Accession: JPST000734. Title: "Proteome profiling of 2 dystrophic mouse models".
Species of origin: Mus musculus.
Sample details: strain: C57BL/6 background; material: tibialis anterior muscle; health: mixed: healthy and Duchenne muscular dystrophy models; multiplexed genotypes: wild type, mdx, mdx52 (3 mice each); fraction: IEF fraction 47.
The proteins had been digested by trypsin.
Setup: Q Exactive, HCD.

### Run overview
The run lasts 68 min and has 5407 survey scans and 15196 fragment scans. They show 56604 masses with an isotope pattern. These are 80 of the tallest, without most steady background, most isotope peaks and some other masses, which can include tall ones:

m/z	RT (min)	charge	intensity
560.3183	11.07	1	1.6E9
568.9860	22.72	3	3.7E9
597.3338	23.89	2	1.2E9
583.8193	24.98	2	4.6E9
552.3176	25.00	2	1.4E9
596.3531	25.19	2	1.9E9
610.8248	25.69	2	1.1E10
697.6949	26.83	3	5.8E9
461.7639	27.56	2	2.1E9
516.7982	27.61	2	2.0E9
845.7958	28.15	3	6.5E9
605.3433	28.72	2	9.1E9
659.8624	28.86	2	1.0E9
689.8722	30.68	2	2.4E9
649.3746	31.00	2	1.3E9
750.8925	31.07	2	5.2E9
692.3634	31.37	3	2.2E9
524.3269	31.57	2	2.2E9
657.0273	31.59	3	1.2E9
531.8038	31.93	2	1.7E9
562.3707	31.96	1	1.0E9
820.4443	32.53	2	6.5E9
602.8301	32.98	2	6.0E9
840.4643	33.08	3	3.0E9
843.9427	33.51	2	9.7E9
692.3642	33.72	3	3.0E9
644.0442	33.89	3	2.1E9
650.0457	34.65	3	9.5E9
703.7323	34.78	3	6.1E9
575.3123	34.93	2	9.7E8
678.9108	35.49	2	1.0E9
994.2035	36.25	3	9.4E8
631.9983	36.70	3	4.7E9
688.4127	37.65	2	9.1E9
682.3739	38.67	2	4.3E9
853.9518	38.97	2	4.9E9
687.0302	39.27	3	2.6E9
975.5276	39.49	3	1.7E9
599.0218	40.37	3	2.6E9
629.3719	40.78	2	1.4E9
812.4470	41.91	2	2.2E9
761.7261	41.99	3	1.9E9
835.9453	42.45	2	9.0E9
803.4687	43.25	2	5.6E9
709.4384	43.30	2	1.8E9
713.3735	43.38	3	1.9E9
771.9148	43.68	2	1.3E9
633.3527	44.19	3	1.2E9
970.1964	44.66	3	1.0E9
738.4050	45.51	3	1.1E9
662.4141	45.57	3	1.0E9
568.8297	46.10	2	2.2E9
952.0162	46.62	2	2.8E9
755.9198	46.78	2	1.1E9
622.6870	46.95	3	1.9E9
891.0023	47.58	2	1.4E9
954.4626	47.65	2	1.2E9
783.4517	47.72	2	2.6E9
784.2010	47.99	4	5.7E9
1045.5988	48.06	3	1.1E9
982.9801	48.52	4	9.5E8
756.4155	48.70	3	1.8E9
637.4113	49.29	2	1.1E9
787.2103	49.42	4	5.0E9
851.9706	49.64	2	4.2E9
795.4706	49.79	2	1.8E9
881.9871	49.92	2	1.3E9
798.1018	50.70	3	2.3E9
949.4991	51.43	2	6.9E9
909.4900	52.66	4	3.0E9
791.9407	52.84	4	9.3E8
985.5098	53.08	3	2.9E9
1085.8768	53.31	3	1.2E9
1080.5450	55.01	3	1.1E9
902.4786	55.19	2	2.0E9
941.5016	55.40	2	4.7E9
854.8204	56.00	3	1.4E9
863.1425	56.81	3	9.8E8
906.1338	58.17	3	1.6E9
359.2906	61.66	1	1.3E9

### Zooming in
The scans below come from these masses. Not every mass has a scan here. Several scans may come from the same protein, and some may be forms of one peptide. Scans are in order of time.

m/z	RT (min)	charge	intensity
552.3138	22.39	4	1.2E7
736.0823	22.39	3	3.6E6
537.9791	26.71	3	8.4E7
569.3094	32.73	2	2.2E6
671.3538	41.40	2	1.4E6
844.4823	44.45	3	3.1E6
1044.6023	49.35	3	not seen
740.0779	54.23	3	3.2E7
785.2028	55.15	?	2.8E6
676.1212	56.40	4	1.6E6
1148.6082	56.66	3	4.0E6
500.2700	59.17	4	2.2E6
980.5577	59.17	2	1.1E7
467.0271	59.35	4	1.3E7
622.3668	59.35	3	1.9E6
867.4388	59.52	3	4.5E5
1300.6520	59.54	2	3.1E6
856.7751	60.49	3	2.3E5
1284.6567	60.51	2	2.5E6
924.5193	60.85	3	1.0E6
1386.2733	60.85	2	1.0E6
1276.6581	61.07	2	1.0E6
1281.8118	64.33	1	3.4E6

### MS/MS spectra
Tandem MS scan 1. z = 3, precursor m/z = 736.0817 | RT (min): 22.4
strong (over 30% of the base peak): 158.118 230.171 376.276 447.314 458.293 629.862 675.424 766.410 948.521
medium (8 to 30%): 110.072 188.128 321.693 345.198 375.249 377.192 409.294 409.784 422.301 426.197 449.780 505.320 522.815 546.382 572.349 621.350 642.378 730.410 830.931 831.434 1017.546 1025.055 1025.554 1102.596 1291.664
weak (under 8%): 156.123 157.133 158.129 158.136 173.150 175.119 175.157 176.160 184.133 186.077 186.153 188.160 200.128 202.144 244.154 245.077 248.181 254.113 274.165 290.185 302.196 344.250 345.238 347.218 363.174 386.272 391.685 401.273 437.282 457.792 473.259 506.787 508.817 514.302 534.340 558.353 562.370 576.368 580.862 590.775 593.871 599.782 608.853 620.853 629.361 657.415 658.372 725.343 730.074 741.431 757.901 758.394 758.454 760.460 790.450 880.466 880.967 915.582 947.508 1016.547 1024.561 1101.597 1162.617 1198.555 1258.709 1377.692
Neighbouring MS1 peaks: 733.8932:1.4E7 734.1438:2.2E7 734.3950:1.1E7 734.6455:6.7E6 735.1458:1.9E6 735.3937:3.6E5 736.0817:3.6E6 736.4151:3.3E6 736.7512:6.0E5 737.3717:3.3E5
Proposed peptide: (tmt)-RK(tmt)GDEVDGTDEVAK(tmt) (99%)
Matched peaks: cleaved tag (230.171) | int(DE) (245.077) | y1 (376.276) | b1 (386.272) | y2 (447.314) | b4-NH3++ (449.780) | b4++ (458.293) | b5-NH3++ (514.302) | b5++ (522.815) | y3 (546.382) | b6++ (572.349) | b7-H2O++ (620.853) | b7-NH3++ (621.350) | b7++ (629.862) | y4-H2O (657.415) | b8++ (658.372) | y4 (675.424) | precursor-H2O+++ (730.074) | precursor-NH3+++ (730.410) | b10-NH3++ (757.901) | b10++ (766.410) | y5 (790.450) | b11++ (830.931) | b11++ isotope (831.434) | b12++ (880.466) | b12++ isotope (880.967) | b4 (915.582) | y7 (948.521) | y9 (1162.617) | b7 (1258.709) | y10 (1291.664)

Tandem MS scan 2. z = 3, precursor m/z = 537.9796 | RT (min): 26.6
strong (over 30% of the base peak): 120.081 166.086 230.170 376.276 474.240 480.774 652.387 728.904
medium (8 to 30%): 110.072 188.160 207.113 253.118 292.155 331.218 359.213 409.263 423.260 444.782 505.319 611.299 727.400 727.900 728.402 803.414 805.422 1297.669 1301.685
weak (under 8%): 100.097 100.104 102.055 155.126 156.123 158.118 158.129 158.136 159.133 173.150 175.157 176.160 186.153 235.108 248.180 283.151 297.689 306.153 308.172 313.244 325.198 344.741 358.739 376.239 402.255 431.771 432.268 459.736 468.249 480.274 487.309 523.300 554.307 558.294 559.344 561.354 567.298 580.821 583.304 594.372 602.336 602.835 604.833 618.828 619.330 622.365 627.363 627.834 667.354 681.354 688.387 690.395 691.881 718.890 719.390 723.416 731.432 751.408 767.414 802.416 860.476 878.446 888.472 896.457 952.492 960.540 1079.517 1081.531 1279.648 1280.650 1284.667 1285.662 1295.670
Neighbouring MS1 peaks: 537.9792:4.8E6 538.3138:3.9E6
Proposed peptide: (tmt)-EK(tmt)EDFEK(tmt) (99%)
Matched peaks: imm E (102.055) | imm F (120.081) | cleaved tag (230.170) | a1 (331.218) | b2++ (358.739) | b1 (359.213) | y1 (376.276) | b3++ (423.260) | b4++ (480.774) | y2-H2O (487.309) | y2 (505.319) | b5++ (554.307) | int(K(tmt)ED) (602.336) | b6++ (618.828) | b6++ isotope (619.330) | y6++ (627.363) | y3 (652.387) | y4 (767.414) | y5-H2O (878.446) | y5 (896.457) | b4 (960.540)

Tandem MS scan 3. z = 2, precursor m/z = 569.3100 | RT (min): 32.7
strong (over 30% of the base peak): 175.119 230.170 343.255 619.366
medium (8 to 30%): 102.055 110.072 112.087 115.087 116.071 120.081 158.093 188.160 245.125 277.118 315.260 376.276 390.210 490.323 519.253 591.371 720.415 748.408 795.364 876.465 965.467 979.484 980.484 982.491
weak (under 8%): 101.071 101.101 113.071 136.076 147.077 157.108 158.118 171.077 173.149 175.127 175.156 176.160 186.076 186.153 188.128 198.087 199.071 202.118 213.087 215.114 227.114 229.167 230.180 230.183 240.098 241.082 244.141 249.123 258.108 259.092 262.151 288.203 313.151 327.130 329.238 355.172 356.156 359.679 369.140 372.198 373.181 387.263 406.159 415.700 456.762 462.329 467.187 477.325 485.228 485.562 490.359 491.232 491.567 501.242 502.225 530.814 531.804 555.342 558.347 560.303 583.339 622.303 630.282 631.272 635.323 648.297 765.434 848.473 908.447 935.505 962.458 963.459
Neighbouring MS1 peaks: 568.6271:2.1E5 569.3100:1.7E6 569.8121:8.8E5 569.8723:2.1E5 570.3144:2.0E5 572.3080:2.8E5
Proposed peptide: (tmt)-LFEEQSR (99%)
Matched peaks: imm Q (101.071) | imm E (102.055) | imm R-NH3 (112.087) | imm F (120.081) | y1-H2O (157.108) | y1-NH3 (158.093) | y1 (175.119) | cleaved tag (230.170) | int(EQ-H2O) (240.098) | int(EE-H2O) (241.082) | y2-H2O (244.141) | y2-NH3 (245.125) | int(FE-CO) (249.123) | int(EQ) (258.108) | int(EE) (259.092) | y2 (262.151) | int(FE) (277.118) | a1 (315.260) | b1 (343.255) | y3-H2O (372.198) | y3-NH3 (373.181) | y3 (390.210) | int(FEE) (406.159) | a2 (462.329) | b2 (490.323) | y4-H2O (501.242) | y4-NH3 (502.225) | y4 (519.253) | precursor-H2O++ (560.303) | a3 (591.371) | b3 (619.366) | y5-H2O (630.282) | y5-NH3 (631.272) | y5 (648.297) | a4 (720.415) | b4 (748.408) | y6 (795.364) | a5 (848.473) | b5 (876.465)

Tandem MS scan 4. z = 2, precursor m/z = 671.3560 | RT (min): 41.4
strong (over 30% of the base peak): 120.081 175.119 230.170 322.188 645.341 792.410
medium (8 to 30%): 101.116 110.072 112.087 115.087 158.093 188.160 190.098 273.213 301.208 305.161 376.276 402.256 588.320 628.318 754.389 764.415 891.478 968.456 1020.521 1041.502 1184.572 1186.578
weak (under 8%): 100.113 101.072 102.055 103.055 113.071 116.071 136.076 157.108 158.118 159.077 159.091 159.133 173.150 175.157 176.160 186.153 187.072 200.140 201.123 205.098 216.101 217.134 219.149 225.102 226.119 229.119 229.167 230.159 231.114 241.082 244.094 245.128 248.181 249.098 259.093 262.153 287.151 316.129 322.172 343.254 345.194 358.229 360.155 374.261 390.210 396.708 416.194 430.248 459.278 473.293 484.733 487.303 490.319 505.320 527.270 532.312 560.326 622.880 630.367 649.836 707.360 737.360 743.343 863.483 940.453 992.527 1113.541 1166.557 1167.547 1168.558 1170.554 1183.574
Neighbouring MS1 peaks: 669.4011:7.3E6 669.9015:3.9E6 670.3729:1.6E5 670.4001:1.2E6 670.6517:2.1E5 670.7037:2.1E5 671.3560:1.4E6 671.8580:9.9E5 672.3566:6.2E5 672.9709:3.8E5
Proposed peptide: (tmt)-ATGEGFVEFR (99%)
Matched peaks: imm E (102.055) | imm R-NH3 (112.087) | imm F (120.081) | y1-H2O (157.108) | y1-NH3 (158.093) | int(TG) (159.077) | y1 (175.119) | int(GE) (187.072) | int(VE-CO) (201.123) | int(GF) (205.098) | int(VE) (229.119) | cleaved tag (230.170) | int(GEG) (244.094) | a1 (273.213) | b1 (301.208) | y2-NH3 (305.161) | y2 (322.188) | a2 (374.261) | b2 (402.256) | b3 (459.278) | a4 (560.326) | b4 (588.320) | b5 (645.341) | y6-NH3 (737.360) | y6 (754.389) | a6 (764.415) | b6 (792.410) | a7 (863.483) | b7 (891.478) | y8 (940.453) | a8 (992.527) | b8 (1020.521) | y9 (1041.502)

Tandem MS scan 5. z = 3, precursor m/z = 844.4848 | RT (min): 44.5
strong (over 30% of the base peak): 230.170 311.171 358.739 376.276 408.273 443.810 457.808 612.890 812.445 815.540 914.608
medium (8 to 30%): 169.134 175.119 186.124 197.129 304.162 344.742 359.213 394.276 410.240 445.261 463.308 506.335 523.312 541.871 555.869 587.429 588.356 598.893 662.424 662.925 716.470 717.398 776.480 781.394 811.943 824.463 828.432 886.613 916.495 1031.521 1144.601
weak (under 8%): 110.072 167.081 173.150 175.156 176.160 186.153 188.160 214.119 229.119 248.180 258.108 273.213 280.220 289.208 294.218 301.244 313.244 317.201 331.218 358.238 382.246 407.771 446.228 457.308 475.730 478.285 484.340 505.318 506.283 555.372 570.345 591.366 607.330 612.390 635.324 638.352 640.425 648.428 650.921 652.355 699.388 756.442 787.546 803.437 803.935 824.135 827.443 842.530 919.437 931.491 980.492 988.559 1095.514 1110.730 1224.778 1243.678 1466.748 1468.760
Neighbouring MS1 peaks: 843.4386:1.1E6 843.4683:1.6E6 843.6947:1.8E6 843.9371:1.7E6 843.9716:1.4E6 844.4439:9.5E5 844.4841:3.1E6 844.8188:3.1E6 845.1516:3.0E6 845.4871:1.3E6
Proposed peptide: (tmt)-K(tmt)EVVPVNVLDAQEEM(ox)K(tmt) (99%)
Matched peaks: int(VP-CO) (169.134) | int(VN-CO) (186.124) | int(VP) (197.129) | int(VN) (214.119) | int(EV) (229.119) | cleaved tag (230.170) | int(QE) (258.108) | b1++ (294.218) | int(PVN) (311.171) | b2++ (358.739) | y1 (376.276) | b3++ (408.273) | int(VPVN) (410.240) | y5-H2O++ (446.228) | b4++ (457.808) | y2-NH3 (506.283) | b5++ (506.335) | y2 (523.312) | b6++ (555.869) | b1 (587.429) | y3-CH4SO (588.356) | b7++ (612.890) | y3-NH3 (635.324) | int(PVNVLD) (638.352) | y3 (652.355) | b8++ (662.424) | b8++ isotope (662.925) | b2 (716.470) | y4-CH4SO (717.398) | b10++ (776.480) | y4 (781.394) | a3 (787.546) | b3 (815.540) | a4 (886.613) | b4 (914.608) | y6-CH4SO (916.495) | y6 (980.492) | y7-CH4SO (1031.521) | y7 (1095.514) | b6 (1110.730) | y8-CH4SO (1144.601) | b7 (1224.778) | y9-CH4SO (1243.678)

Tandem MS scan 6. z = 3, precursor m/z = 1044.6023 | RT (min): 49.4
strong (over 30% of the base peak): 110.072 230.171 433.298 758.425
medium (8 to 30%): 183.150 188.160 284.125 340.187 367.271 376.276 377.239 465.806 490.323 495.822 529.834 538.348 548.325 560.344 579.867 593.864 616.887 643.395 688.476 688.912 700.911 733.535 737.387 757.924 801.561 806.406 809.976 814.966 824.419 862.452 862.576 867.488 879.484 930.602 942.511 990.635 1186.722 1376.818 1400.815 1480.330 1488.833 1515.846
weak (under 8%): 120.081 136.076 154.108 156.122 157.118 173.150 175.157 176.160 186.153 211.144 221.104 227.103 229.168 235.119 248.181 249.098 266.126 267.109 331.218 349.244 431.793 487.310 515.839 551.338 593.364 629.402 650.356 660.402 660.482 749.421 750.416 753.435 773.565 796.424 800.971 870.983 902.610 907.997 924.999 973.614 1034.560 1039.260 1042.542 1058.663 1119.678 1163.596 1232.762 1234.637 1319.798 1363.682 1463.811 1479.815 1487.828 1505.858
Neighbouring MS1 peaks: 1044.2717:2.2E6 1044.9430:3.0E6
Proposed peptide: (tmt)-VK(tmt)LEQQVDDLEGSLEQEK(tmt)K(tmt) (99%)
Matched peaks: cleaved tag (230.171) | y2++ (367.271) | y1 (376.276) | y3++ (431.793) | y4-NH3++ (487.310) | y4++ (495.822) | y5-H2O++ (551.338) | y5++ (560.344) | y6++ (616.887) | y7++ (660.402) | y8++ (688.912) | y2 (733.535) | y9++ (753.435) | y10-H2O++ (800.971) | y10++ (809.976) | y3 (862.576) | y11++ (867.488) | y12++ (924.999) | y4-NH3 (973.614) | y4 (990.635) | y5 (1119.678) | y6 (1232.762) | y7 (1319.798) | y8 (1376.818) | y9-NH3 (1488.833) | y9 (1505.858)

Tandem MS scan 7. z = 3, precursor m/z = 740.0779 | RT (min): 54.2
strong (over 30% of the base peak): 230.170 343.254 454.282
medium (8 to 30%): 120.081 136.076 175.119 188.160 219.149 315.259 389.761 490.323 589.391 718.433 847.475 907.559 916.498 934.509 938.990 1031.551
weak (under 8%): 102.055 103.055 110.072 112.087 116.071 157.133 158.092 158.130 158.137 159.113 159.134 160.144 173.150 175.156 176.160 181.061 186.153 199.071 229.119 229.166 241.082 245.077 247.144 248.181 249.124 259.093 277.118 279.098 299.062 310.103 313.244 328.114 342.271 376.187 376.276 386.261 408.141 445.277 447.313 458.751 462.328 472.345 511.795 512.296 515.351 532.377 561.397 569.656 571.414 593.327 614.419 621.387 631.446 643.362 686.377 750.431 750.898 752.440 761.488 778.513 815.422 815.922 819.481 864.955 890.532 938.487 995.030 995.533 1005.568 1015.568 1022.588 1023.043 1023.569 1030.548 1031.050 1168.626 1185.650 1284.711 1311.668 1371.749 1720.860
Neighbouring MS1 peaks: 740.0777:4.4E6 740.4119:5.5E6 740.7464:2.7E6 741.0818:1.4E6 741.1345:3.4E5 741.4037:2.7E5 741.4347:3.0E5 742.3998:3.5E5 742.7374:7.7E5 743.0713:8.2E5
Proposed peptide: (tmt)-IFVEESVYDEFVK(tmt)R (99%)
Matched peaks: imm E (102.055) | imm R-NH3 (112.087) | imm F (120.081) | imm Y (136.076) | y1-NH3 (158.092) | y1 (175.119) | int(FV-CO) (219.149) | int(VE) (229.119) | cleaved tag (230.170) | int(EE-H2O) (241.082) | int(DE) (245.077) | int(FV) (247.144) | int(EF-CO) (249.124) | int(EE) (259.093) | int(EF) (277.118) | int(YD) (279.098) | a1 (315.259) | b1 (343.254) | int(FVE) (376.187) | y4++ (389.761) | int(YDE) (408.141) | y5-H2O++ (445.277) | y5++ (454.282) | a2 (462.328) | b2 (490.323) | y6++ (511.795) | y6++ isotope (512.296) | y2-NH3 (515.351) | y2 (532.377) | a3 (561.397) | b3 (589.391) | y7++ (593.327) | y3-NH3 (614.419) | y3 (631.446) | y9++ (686.377) | b4 (718.433) | y10++ (750.898) | y4-NH3 (761.488) | y4 (778.513) | y11++ (815.422) | y11++ isotope (815.922) | a5 (819.481) | b5 (847.475) | y12++ (864.955) | y5-NH3 (890.532) | y5 (907.559) | b6-H2O (916.498) | b6 (934.509) | y13++ (938.487) | y13++ isotope (938.990) | b7-H2O (1015.568) | y6 (1022.588) | y7-NH3 (1168.626) | y7 (1185.650) | y8 (1284.711) | b9 (1311.668) | y9 (1371.749)

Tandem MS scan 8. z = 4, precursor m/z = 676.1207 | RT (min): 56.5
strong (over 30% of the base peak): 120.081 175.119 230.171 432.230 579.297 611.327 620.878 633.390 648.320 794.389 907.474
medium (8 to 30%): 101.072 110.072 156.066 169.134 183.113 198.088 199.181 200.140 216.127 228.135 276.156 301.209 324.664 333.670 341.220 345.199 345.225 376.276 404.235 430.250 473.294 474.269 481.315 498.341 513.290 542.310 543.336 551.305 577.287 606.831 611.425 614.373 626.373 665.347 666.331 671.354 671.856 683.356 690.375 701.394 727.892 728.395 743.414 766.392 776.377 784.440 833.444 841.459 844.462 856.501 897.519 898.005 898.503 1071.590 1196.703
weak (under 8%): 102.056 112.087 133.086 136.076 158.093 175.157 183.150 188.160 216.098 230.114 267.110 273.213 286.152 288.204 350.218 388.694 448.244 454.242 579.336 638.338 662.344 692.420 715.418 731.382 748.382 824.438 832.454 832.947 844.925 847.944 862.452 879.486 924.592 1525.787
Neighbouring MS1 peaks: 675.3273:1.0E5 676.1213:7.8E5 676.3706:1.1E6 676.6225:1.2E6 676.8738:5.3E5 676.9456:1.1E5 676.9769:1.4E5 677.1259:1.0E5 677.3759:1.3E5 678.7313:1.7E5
Proposed peptide: (tmt)-DSFSQLINLLEEK(tmt)DHEAVR (99%)
Matched peaks: imm Q (101.072) | imm E (102.056) | imm H (110.072) | imm R-NH3 (112.087) | imm F (120.081) | y1-NH3 (158.093) | y1 (175.119) | int(SQ-H2O) (198.088) | int(IN-CO) (200.140) | int(SQ) (216.098) | int(IN) (228.135) | cleaved tag (230.171) | int(HE) (267.110) | int(LIN) (341.220) | b1 (345.199) | y3 (345.225) | a2 (404.235) | b2 (432.230) | int(K(tmt)D) (473.294) | y4 (474.269) | y7++ (542.310) | a3 (551.305) | b3 (579.297) | y8++ (606.831) | y5 (611.327) | a4 (638.338) | b4-H2O (648.320) | y9-H2O++ (662.344) | b4 (666.331) | y9++ (671.354) | y9++ isotope (671.856) | y10++ (727.892) | y10++ isotope (728.395) | int(EEK(tmt)D) (731.382) | a5 (766.392) | b5-H2O (776.377) | y11++ (784.440) | b5 (794.389) | y12-H2O++ (832.454) | y12-NH3++ (832.947) | y12-NH3++ isotope (833.444) | y12++ (841.459) | y13++ (898.005) | y13++ isotope (898.503) | b6 (907.474)

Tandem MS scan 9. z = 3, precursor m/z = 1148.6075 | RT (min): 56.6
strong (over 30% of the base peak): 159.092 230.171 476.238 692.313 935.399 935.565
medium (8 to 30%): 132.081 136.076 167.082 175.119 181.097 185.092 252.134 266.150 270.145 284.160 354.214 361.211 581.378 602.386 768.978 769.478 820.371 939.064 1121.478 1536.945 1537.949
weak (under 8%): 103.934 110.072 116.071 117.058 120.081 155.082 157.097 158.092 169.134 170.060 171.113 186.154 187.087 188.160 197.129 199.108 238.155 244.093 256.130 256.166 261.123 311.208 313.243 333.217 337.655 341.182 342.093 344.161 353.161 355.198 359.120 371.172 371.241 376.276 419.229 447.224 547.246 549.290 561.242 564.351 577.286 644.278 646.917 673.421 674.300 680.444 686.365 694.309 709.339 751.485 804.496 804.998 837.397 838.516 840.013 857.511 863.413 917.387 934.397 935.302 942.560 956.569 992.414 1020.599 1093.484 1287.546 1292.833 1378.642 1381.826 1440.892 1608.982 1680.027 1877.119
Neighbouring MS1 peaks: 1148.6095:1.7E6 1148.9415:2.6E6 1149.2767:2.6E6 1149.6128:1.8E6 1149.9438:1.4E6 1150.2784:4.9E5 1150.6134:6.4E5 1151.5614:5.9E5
Proposed peptide: (tmt)-MDTDQDWPSVYPTAAPFK(tmt)PSAVPLPVR (99%)
Matched peaks: imm F (120.081) | imm Y (136.076) | int(PS-CO) (157.097) | y1-NH3 (158.092) | imm W (159.092) | int(PS-H2O) (167.082) | int(VP-CO) (169.134) | int(AV) (171.113) | y1 (175.119) | int(PT-H2O) (181.097) | int(PS) (185.092) | int(VP) (197.129) | int(PT) (199.108) | cleaved tag (230.171) | int(DQ) (244.093) | int(PTA-H2O) (252.134) | int(PSA) (256.130) | int(YP) (261.123) | int(PSV-H2O) (266.150) | int(PTA) (270.145) | int(PSV) (284.160) | a1 (333.217) | int(PTAA) (341.182) | int(WPS-H2O) (353.161) | y3-NH3 (354.214) | int(PSAV) (355.198) | int(DQD) (359.120) | b1 (361.211) | int(WPS) (371.172) | y3 (371.241) | int(PSVY) (447.224) | b2 (476.238) | a3 (549.290) | y5-NH3 (564.351) | b3 (577.286) | y5 (581.378) | int(PFK(tmt)) (602.386) | y10++ (646.917) | int(APFK(tmt)) (673.421) | b4-H2O (674.300) | y6 (680.444) | b4 (692.313) | y7 (751.485) | y12++ (768.978) | y12++ isotope (769.478) | y13++ (804.496) | b5 (820.371) | y8 (838.516) | y14++ (840.013) | int(PFK(tmt)PSA) (857.511) | b6-H2O (917.387) | b6 (935.399) | y9 (935.565) | y16++ (939.064) | y17++ (1020.599) | a7 (1093.484) | b7 (1121.478) | b9-H2O (1287.546) | y10 (1292.833) | y12 (1536.945) | y12 isotope (1537.949) | y16 (1877.119)

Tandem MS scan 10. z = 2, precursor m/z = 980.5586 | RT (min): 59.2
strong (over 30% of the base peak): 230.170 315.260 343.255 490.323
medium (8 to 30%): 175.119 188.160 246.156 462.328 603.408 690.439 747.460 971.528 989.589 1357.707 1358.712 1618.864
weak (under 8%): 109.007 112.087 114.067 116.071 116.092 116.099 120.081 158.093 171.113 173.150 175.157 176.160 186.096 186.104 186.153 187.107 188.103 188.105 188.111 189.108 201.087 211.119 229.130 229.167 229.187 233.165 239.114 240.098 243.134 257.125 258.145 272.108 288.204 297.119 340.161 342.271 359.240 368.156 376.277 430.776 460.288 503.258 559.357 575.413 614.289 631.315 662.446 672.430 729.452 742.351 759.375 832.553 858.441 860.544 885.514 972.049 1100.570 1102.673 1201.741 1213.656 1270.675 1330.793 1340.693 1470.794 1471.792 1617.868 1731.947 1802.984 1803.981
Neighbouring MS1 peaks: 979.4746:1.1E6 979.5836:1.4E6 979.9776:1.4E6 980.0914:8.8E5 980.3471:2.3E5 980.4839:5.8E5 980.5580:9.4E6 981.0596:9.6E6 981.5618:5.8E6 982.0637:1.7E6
Proposed peptide: (tmt)-LFLSGLELVQQGAEAR (99%)
Matched peaks: imm R-NH3 (112.087) | imm F (120.081) | y1-NH3 (158.093) | int(GL) (171.113) | y1 (175.119) | int(AE) (201.087) | y2-NH3 (229.130) | cleaved tag (230.170) | int(LE) (243.134) | y2 (246.156) | int(QQ) (257.125) | int(LSG) (258.145) | a1 (315.260) | b1 (343.255) | a2 (462.328) | b2 (490.323) | y5 (503.258) | a3 (575.413) | b3 (603.408) | y6-NH3 (614.289) | y6 (631.315) | a4 (662.446) | b4-H2O (672.430) | b4 (690.439) | b5-H2O (729.452) | y7-NH3 (742.351) | b5 (747.460) | y7 (759.375) | a6 (832.553) | y8 (858.441) | b6 (860.544) | y9 (971.528) | precursor-NH3++ (972.049) | b7 (989.589) | y10 (1100.570) | b8 (1102.673) | b9 (1201.741) | y11 (1213.656) | y12 (1270.675) | y13-NH3 (1340.693) | y13 (1357.707) | y13 isotope (1358.712) | y14 (1470.794) | y14 isotope (1471.792) | y15 (1617.868) | y15 isotope (1618.864)

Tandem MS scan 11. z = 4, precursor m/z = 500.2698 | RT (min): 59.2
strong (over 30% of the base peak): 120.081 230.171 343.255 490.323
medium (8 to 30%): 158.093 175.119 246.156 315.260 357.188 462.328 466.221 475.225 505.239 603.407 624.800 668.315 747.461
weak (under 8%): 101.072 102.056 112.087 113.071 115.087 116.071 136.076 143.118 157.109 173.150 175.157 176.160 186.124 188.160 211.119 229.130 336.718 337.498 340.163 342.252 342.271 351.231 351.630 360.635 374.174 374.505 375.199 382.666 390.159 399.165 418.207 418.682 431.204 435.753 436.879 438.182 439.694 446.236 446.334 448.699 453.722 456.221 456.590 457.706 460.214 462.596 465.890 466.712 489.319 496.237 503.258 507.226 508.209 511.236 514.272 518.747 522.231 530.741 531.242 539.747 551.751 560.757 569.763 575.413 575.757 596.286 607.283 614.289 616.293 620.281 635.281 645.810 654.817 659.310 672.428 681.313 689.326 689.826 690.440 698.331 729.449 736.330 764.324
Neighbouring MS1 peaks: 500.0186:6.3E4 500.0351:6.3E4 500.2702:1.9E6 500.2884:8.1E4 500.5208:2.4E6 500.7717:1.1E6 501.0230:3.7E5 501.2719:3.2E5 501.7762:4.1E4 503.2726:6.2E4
Proposed peptide: not identified

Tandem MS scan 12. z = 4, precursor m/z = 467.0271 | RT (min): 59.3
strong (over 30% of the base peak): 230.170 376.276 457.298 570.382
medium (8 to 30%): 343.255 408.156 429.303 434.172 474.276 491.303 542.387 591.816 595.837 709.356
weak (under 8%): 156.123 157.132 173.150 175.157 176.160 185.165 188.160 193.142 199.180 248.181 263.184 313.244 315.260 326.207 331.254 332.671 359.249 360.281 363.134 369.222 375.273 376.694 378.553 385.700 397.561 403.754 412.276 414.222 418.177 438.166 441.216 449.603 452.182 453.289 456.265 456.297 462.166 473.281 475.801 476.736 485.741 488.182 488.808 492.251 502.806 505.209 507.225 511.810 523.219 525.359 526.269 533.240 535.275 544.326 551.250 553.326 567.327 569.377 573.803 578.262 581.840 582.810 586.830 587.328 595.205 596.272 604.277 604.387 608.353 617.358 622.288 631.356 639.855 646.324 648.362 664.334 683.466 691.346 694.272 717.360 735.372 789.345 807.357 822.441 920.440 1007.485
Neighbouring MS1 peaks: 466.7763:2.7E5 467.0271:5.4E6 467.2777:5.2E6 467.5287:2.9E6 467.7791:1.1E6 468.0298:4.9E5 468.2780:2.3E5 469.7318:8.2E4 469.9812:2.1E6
Proposed peptide: (tmt)-LNIIIVAEGAIDK(tmt) plus a calcium ion in place of two protons (+37.947 Da), site not determined (90%)
Matched peaks: cleaved tag (230.170) | a1 (315.260) | b1 (343.255) | y1-NH3 (359.249) | y1 (376.276) | a2 (429.303) | y6-H2O++ (441.216) | b2 (457.298) | y2-NH3 (474.276) | y7-H2O++ (476.736) | y7++ (485.741) | y2 (491.303) | y8-H2O++ (526.269) | y8++ (535.275) | a3 (542.387) | b3 (570.382) | y9-H2O++ (582.810) | y9++ (591.816) | y3 (604.387) | y10++ (648.362) | b4 (683.466)

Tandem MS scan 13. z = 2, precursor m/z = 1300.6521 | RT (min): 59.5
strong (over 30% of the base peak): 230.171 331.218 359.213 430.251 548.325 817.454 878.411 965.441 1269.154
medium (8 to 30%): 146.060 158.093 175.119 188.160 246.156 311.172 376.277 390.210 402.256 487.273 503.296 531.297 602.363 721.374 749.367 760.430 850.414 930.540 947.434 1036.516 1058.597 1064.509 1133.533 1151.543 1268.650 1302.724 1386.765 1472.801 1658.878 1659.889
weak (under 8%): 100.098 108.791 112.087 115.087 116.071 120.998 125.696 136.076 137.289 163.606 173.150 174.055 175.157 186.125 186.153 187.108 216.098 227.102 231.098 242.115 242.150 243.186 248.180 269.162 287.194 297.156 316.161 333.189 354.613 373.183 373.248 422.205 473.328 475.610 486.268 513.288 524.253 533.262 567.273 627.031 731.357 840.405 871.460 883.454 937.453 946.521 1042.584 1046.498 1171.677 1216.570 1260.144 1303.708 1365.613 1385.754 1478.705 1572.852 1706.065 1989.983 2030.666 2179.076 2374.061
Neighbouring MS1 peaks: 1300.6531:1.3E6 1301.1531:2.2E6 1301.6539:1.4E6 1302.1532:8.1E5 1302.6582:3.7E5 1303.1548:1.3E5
Proposed peptide: (tmt)-EATW(diox)ESVSM(ox)MLQLGGTVIGSAR (85%)
Matched peaks: imm R-NH3 (112.087) | y1-NH3 (158.093) | y1 (175.119) | int(SV) (187.108) | int(GGT) (216.098) | cleaved tag (230.171) | int(LQ) (242.150) | y2 (246.156) | y3-NH3 (316.161) | a1 (331.218) | y3 (333.189) | b1 (359.213) | y4-NH3 (373.183) | y4 (390.210) | a2 (402.256) | b2 (430.251) | y5-NH3 (486.268) | y5 (503.296) | b3-H2O (513.288) | b3 (531.297) | y6 (602.363) | a4 (721.374) | b4-H2O (731.357) | b4 (749.367) | y8 (760.430) | y9 (817.454) | a5 (850.414) | b5 (878.411) | y10 (930.540) | a6 (937.453) | b6-H2O (947.434) | b6 (965.441) | a7 (1036.516) | b7-H2O (1046.498) | y11 (1058.597) | b7 (1064.509) | b8-H2O (1133.533) | b8 (1151.543) | y12 (1171.677) | precursor-CH4SO++ (1268.650) | precursor-CH4SO++ isotope (1269.154) | y13 (1302.724) | b10-CH4SO (1365.613) | y14-CH4SO (1385.754) | y15-CH4SO (1472.801) | b11-CH4SO (1478.705)

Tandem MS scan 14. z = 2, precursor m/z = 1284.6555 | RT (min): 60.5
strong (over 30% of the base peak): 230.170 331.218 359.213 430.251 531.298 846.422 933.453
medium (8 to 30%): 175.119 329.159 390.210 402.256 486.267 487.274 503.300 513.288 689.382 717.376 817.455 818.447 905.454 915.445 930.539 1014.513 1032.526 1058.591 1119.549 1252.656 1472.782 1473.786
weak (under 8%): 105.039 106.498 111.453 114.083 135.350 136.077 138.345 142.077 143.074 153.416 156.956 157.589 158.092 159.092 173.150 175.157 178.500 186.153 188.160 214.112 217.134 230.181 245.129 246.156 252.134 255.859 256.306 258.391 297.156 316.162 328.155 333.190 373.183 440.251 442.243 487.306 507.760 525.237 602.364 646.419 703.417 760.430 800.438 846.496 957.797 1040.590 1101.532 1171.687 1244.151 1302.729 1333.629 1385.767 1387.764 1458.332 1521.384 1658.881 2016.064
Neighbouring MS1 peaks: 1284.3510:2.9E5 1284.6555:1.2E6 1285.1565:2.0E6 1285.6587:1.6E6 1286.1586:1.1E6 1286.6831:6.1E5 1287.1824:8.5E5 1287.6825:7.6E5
Compared with scan 13, this peptide measures about 31.99 Da lighter. The peaks in common include that scan's y5, y6, y8, y9, y10, y11, y12 and y13. Moved by the same mass: that scan's b4 to 717.376, b5 to 846.422, b6 to 933.453, b7 to 1032.526, b8 to 1119.549.
Proposed peptide: (tmt)-EATWESVSM(ox)MLQLGGTVIGSAR (95%)
Matched peaks: y1-NH3 (158.092) | imm W (159.092) | y1 (175.119) | cleaved tag (230.170) | y2 (246.156) | y3-NH3 (316.162) | a1 (331.218) | y3 (333.190) | b1 (359.213) | y4-NH3 (373.183) | y4 (390.210) | a2 (402.256) | b2 (430.251) | y5-NH3 (486.267) | y5 (503.300) | b3-H2O (513.288) | b3 (531.298) | y6 (602.364) | a4 (689.382) | y7 (703.417) | b4 (717.376) | y8 (760.430) | y9-NH3 (800.438) | y9 (817.455) | y16++ (818.447) | b5 (846.422) | a6 (905.454) | b6-H2O (915.445) | y10 (930.539) | b6 (933.453) | b7-H2O (1014.513) | b7 (1032.526) | y11-H2O (1040.590) | y11 (1058.591) | b8-H2O (1101.532) | b8 (1119.549) | y12 (1171.687) | precursor-CH4SO++ (1252.656) | y13 (1302.729) | b10-CH4SO (1333.629) | y14-CH4SO (1385.767)

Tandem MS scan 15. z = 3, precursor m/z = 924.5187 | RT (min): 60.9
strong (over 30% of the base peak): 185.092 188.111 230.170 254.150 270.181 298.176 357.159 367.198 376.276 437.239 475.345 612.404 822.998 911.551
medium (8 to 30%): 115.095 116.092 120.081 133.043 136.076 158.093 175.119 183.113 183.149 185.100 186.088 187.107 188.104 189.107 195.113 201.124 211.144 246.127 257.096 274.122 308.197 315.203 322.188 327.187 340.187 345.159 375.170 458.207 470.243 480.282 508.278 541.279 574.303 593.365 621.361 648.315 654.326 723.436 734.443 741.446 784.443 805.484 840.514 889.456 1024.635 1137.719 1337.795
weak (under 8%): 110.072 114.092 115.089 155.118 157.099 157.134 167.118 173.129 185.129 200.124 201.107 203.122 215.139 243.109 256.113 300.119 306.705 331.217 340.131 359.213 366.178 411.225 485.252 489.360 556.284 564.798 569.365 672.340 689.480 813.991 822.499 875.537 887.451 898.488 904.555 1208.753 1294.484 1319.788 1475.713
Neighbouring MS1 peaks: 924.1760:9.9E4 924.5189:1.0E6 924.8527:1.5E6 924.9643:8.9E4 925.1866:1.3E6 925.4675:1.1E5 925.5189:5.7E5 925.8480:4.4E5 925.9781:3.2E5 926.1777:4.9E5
Proposed peptide: (ac)-AALC(cam)LTVNAGNPPLEALLAVEHVK(tmt) (99%)
Matched peaks: imm H (110.072) | imm C(cam) (133.043) | a2 (157.099) | b2 (185.092) | cleaved tag (230.170) | int(NAG) (243.109) | a3 (270.181) | b3 (298.176) | y3++ (306.705) | int(PPL) (308.197) | int(PLE) (340.187) | int(ALC(cam)) (345.159) | int(C(cam)LT-H2O) (357.159) | int(VEH) (366.178) | int(C(cam)LT) (375.170) | y1 (376.276) | int(PLEA) (411.225) | int(PPLE) (437.239) | b4 (458.207) | y2 (475.345) | int(PPLEA) (508.278) | y8++ (569.365) | y3 (612.404) | int(PPLEAL) (621.361) | b6-H2O (654.326) | b6 (672.340) | y4-H2O (723.436) | y4 (741.446) | y13-H2O++ (813.991) | y5-H2O (822.499) | y13++ (822.998) | y5 (840.514) | y6 (911.551) | y7 (1024.635) | y8 (1137.719) | y9 (1208.753) | y10-H2O (1319.788) | y10 (1337.795)

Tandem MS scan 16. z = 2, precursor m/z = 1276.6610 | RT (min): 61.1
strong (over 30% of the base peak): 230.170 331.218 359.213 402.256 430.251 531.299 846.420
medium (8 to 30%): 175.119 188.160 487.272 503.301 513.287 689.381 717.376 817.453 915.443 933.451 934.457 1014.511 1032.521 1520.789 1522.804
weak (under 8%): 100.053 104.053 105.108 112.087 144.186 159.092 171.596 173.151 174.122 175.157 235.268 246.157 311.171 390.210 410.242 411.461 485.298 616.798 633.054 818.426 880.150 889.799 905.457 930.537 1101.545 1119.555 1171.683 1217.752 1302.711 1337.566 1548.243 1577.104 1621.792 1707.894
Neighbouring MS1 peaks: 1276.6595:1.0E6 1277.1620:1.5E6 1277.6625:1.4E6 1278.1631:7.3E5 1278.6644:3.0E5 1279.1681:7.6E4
Compared with scan 14, the neutral mass is about 15.99 Da lighter. Shared peaks include that scan's b8, y1, y2, y4, y9, y10, y12 and y13.
Proposed peptide: (tmt)-EATWESVSMMLQLGGTVIGSAR (99%)
Matched peaks: imm M (104.053) | imm R-NH3 (112.087) | imm W (159.092) | y1 (175.119) | cleaved tag (230.170) | y2 (246.157) | a1 (331.218) | b1 (359.213) | y4 (390.210) | a2 (402.256) | b2 (430.251) | b3-H2O (513.287) | b3 (531.299) | a4 (689.381) | b4 (717.376) | y9 (817.453) | a5 (818.426) | b5 (846.420) | a6 (905.457) | b6-H2O (915.443) | y10 (930.537) | b6 (933.451) | b7-H2O (1014.511) | b7 (1032.521) | b8-H2O (1101.545) | b8 (1119.555) | y12 (1171.683) | y13 (1302.711) | y15 (1520.789)

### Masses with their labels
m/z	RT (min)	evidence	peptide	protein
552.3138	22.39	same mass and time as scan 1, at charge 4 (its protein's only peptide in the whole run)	(tmt)-RK(tmt)GDEVDGTDEVAK(tmt)	Parp1 (rests on one peptide)
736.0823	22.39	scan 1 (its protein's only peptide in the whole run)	(tmt)-RK(tmt)GDEVDGTDEVAK(tmt)	Parp1 (rests on one peptide)
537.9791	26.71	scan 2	(tmt)-EK(tmt)EDFEK(tmt)	Eprs1
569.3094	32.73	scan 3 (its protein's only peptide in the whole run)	(tmt)-LFEEQSR	Fgd5 (rests on one peptide)
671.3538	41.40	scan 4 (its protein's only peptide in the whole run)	(tmt)-ATGEGFVEFR	Rbm12 (rests on one peptide)
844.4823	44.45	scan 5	(tmt)-K(tmt)EVVPVNVLDAQEEM(ox)K(tmt)	Eprs1
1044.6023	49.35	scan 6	(tmt)-VK(tmt)LEQQVDDLEGSLEQEK(tmt)K(tmt)	Myh6 (or a close relative)
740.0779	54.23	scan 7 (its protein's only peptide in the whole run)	(tmt)-IFVEESVYDEFVK(tmt)R	Aldh1a1 (rests on one peptide)
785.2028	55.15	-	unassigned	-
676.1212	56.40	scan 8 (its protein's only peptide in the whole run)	(tmt)-DSFSQLINLLEEK(tmt)DHEAVR	Arl15 (rests on one peptide)
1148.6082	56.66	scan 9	(tmt)-MDTDQDWPSVYPTAAPFK(tmt)PSAVPLPVR	Mrps35
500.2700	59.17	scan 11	unassigned	-
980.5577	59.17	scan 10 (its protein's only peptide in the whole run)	(tmt)-LFLSGLELVQQGAEAR	Tp53rkb (rests on one peptide)
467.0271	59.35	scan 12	(tmt)-LNIIIVAEGAIDK(tmt) plus a calcium ion in place of two protons (+37.947 Da), site not determined	Pfkm
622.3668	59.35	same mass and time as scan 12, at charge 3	(tmt)-LNIIIVAEGAIDK(tmt) and a calcium ion in place of two protons (+37.947 Da), position not fixed by the fragments	Pfkm
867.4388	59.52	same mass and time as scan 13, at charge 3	(tmt)-EATW(diox)ESVSM(ox)MLQLGGTVIGSAR	Pfkm
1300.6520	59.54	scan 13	(tmt)-EATW(diox)ESVSM(ox)MLQLGGTVIGSAR	Pfkm
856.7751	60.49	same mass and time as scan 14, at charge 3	(tmt)-EATWESVSM(ox)MLQLGGTVIGSAR	Pfkm
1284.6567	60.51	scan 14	(tmt)-EATWESVSM(ox)MLQLGGTVIGSAR	Pfkm
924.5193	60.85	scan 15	(ac)-AALC(cam)LTVNAGNPPLEALLAVEHVK(tmt)	Eprs1
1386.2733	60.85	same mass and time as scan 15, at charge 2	(ac)-AALC(cam)LTVNAGNPPLEALLAVEHVK(tmt)	Eprs1
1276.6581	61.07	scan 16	(tmt)-EATWESVSMMLQLGGTVIGSAR	Pfkm
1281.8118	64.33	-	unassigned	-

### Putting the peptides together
- Scans 2, 5 and 15: 3 peptides of Bifunctional glutamate/proline--tRNA ligase (Eprs1, Q8CGC7). These scans cover residues 2-25, 244-250 and 513-528 of its 1512 residues.
- Scans 12, 13, 14 and 16: 2 peptides of ATP-dependent 6-phosphofructokinase, muscle type (Pfkm, P47857). These scans cover residues 67-88 and 257-269 of its 780 residues.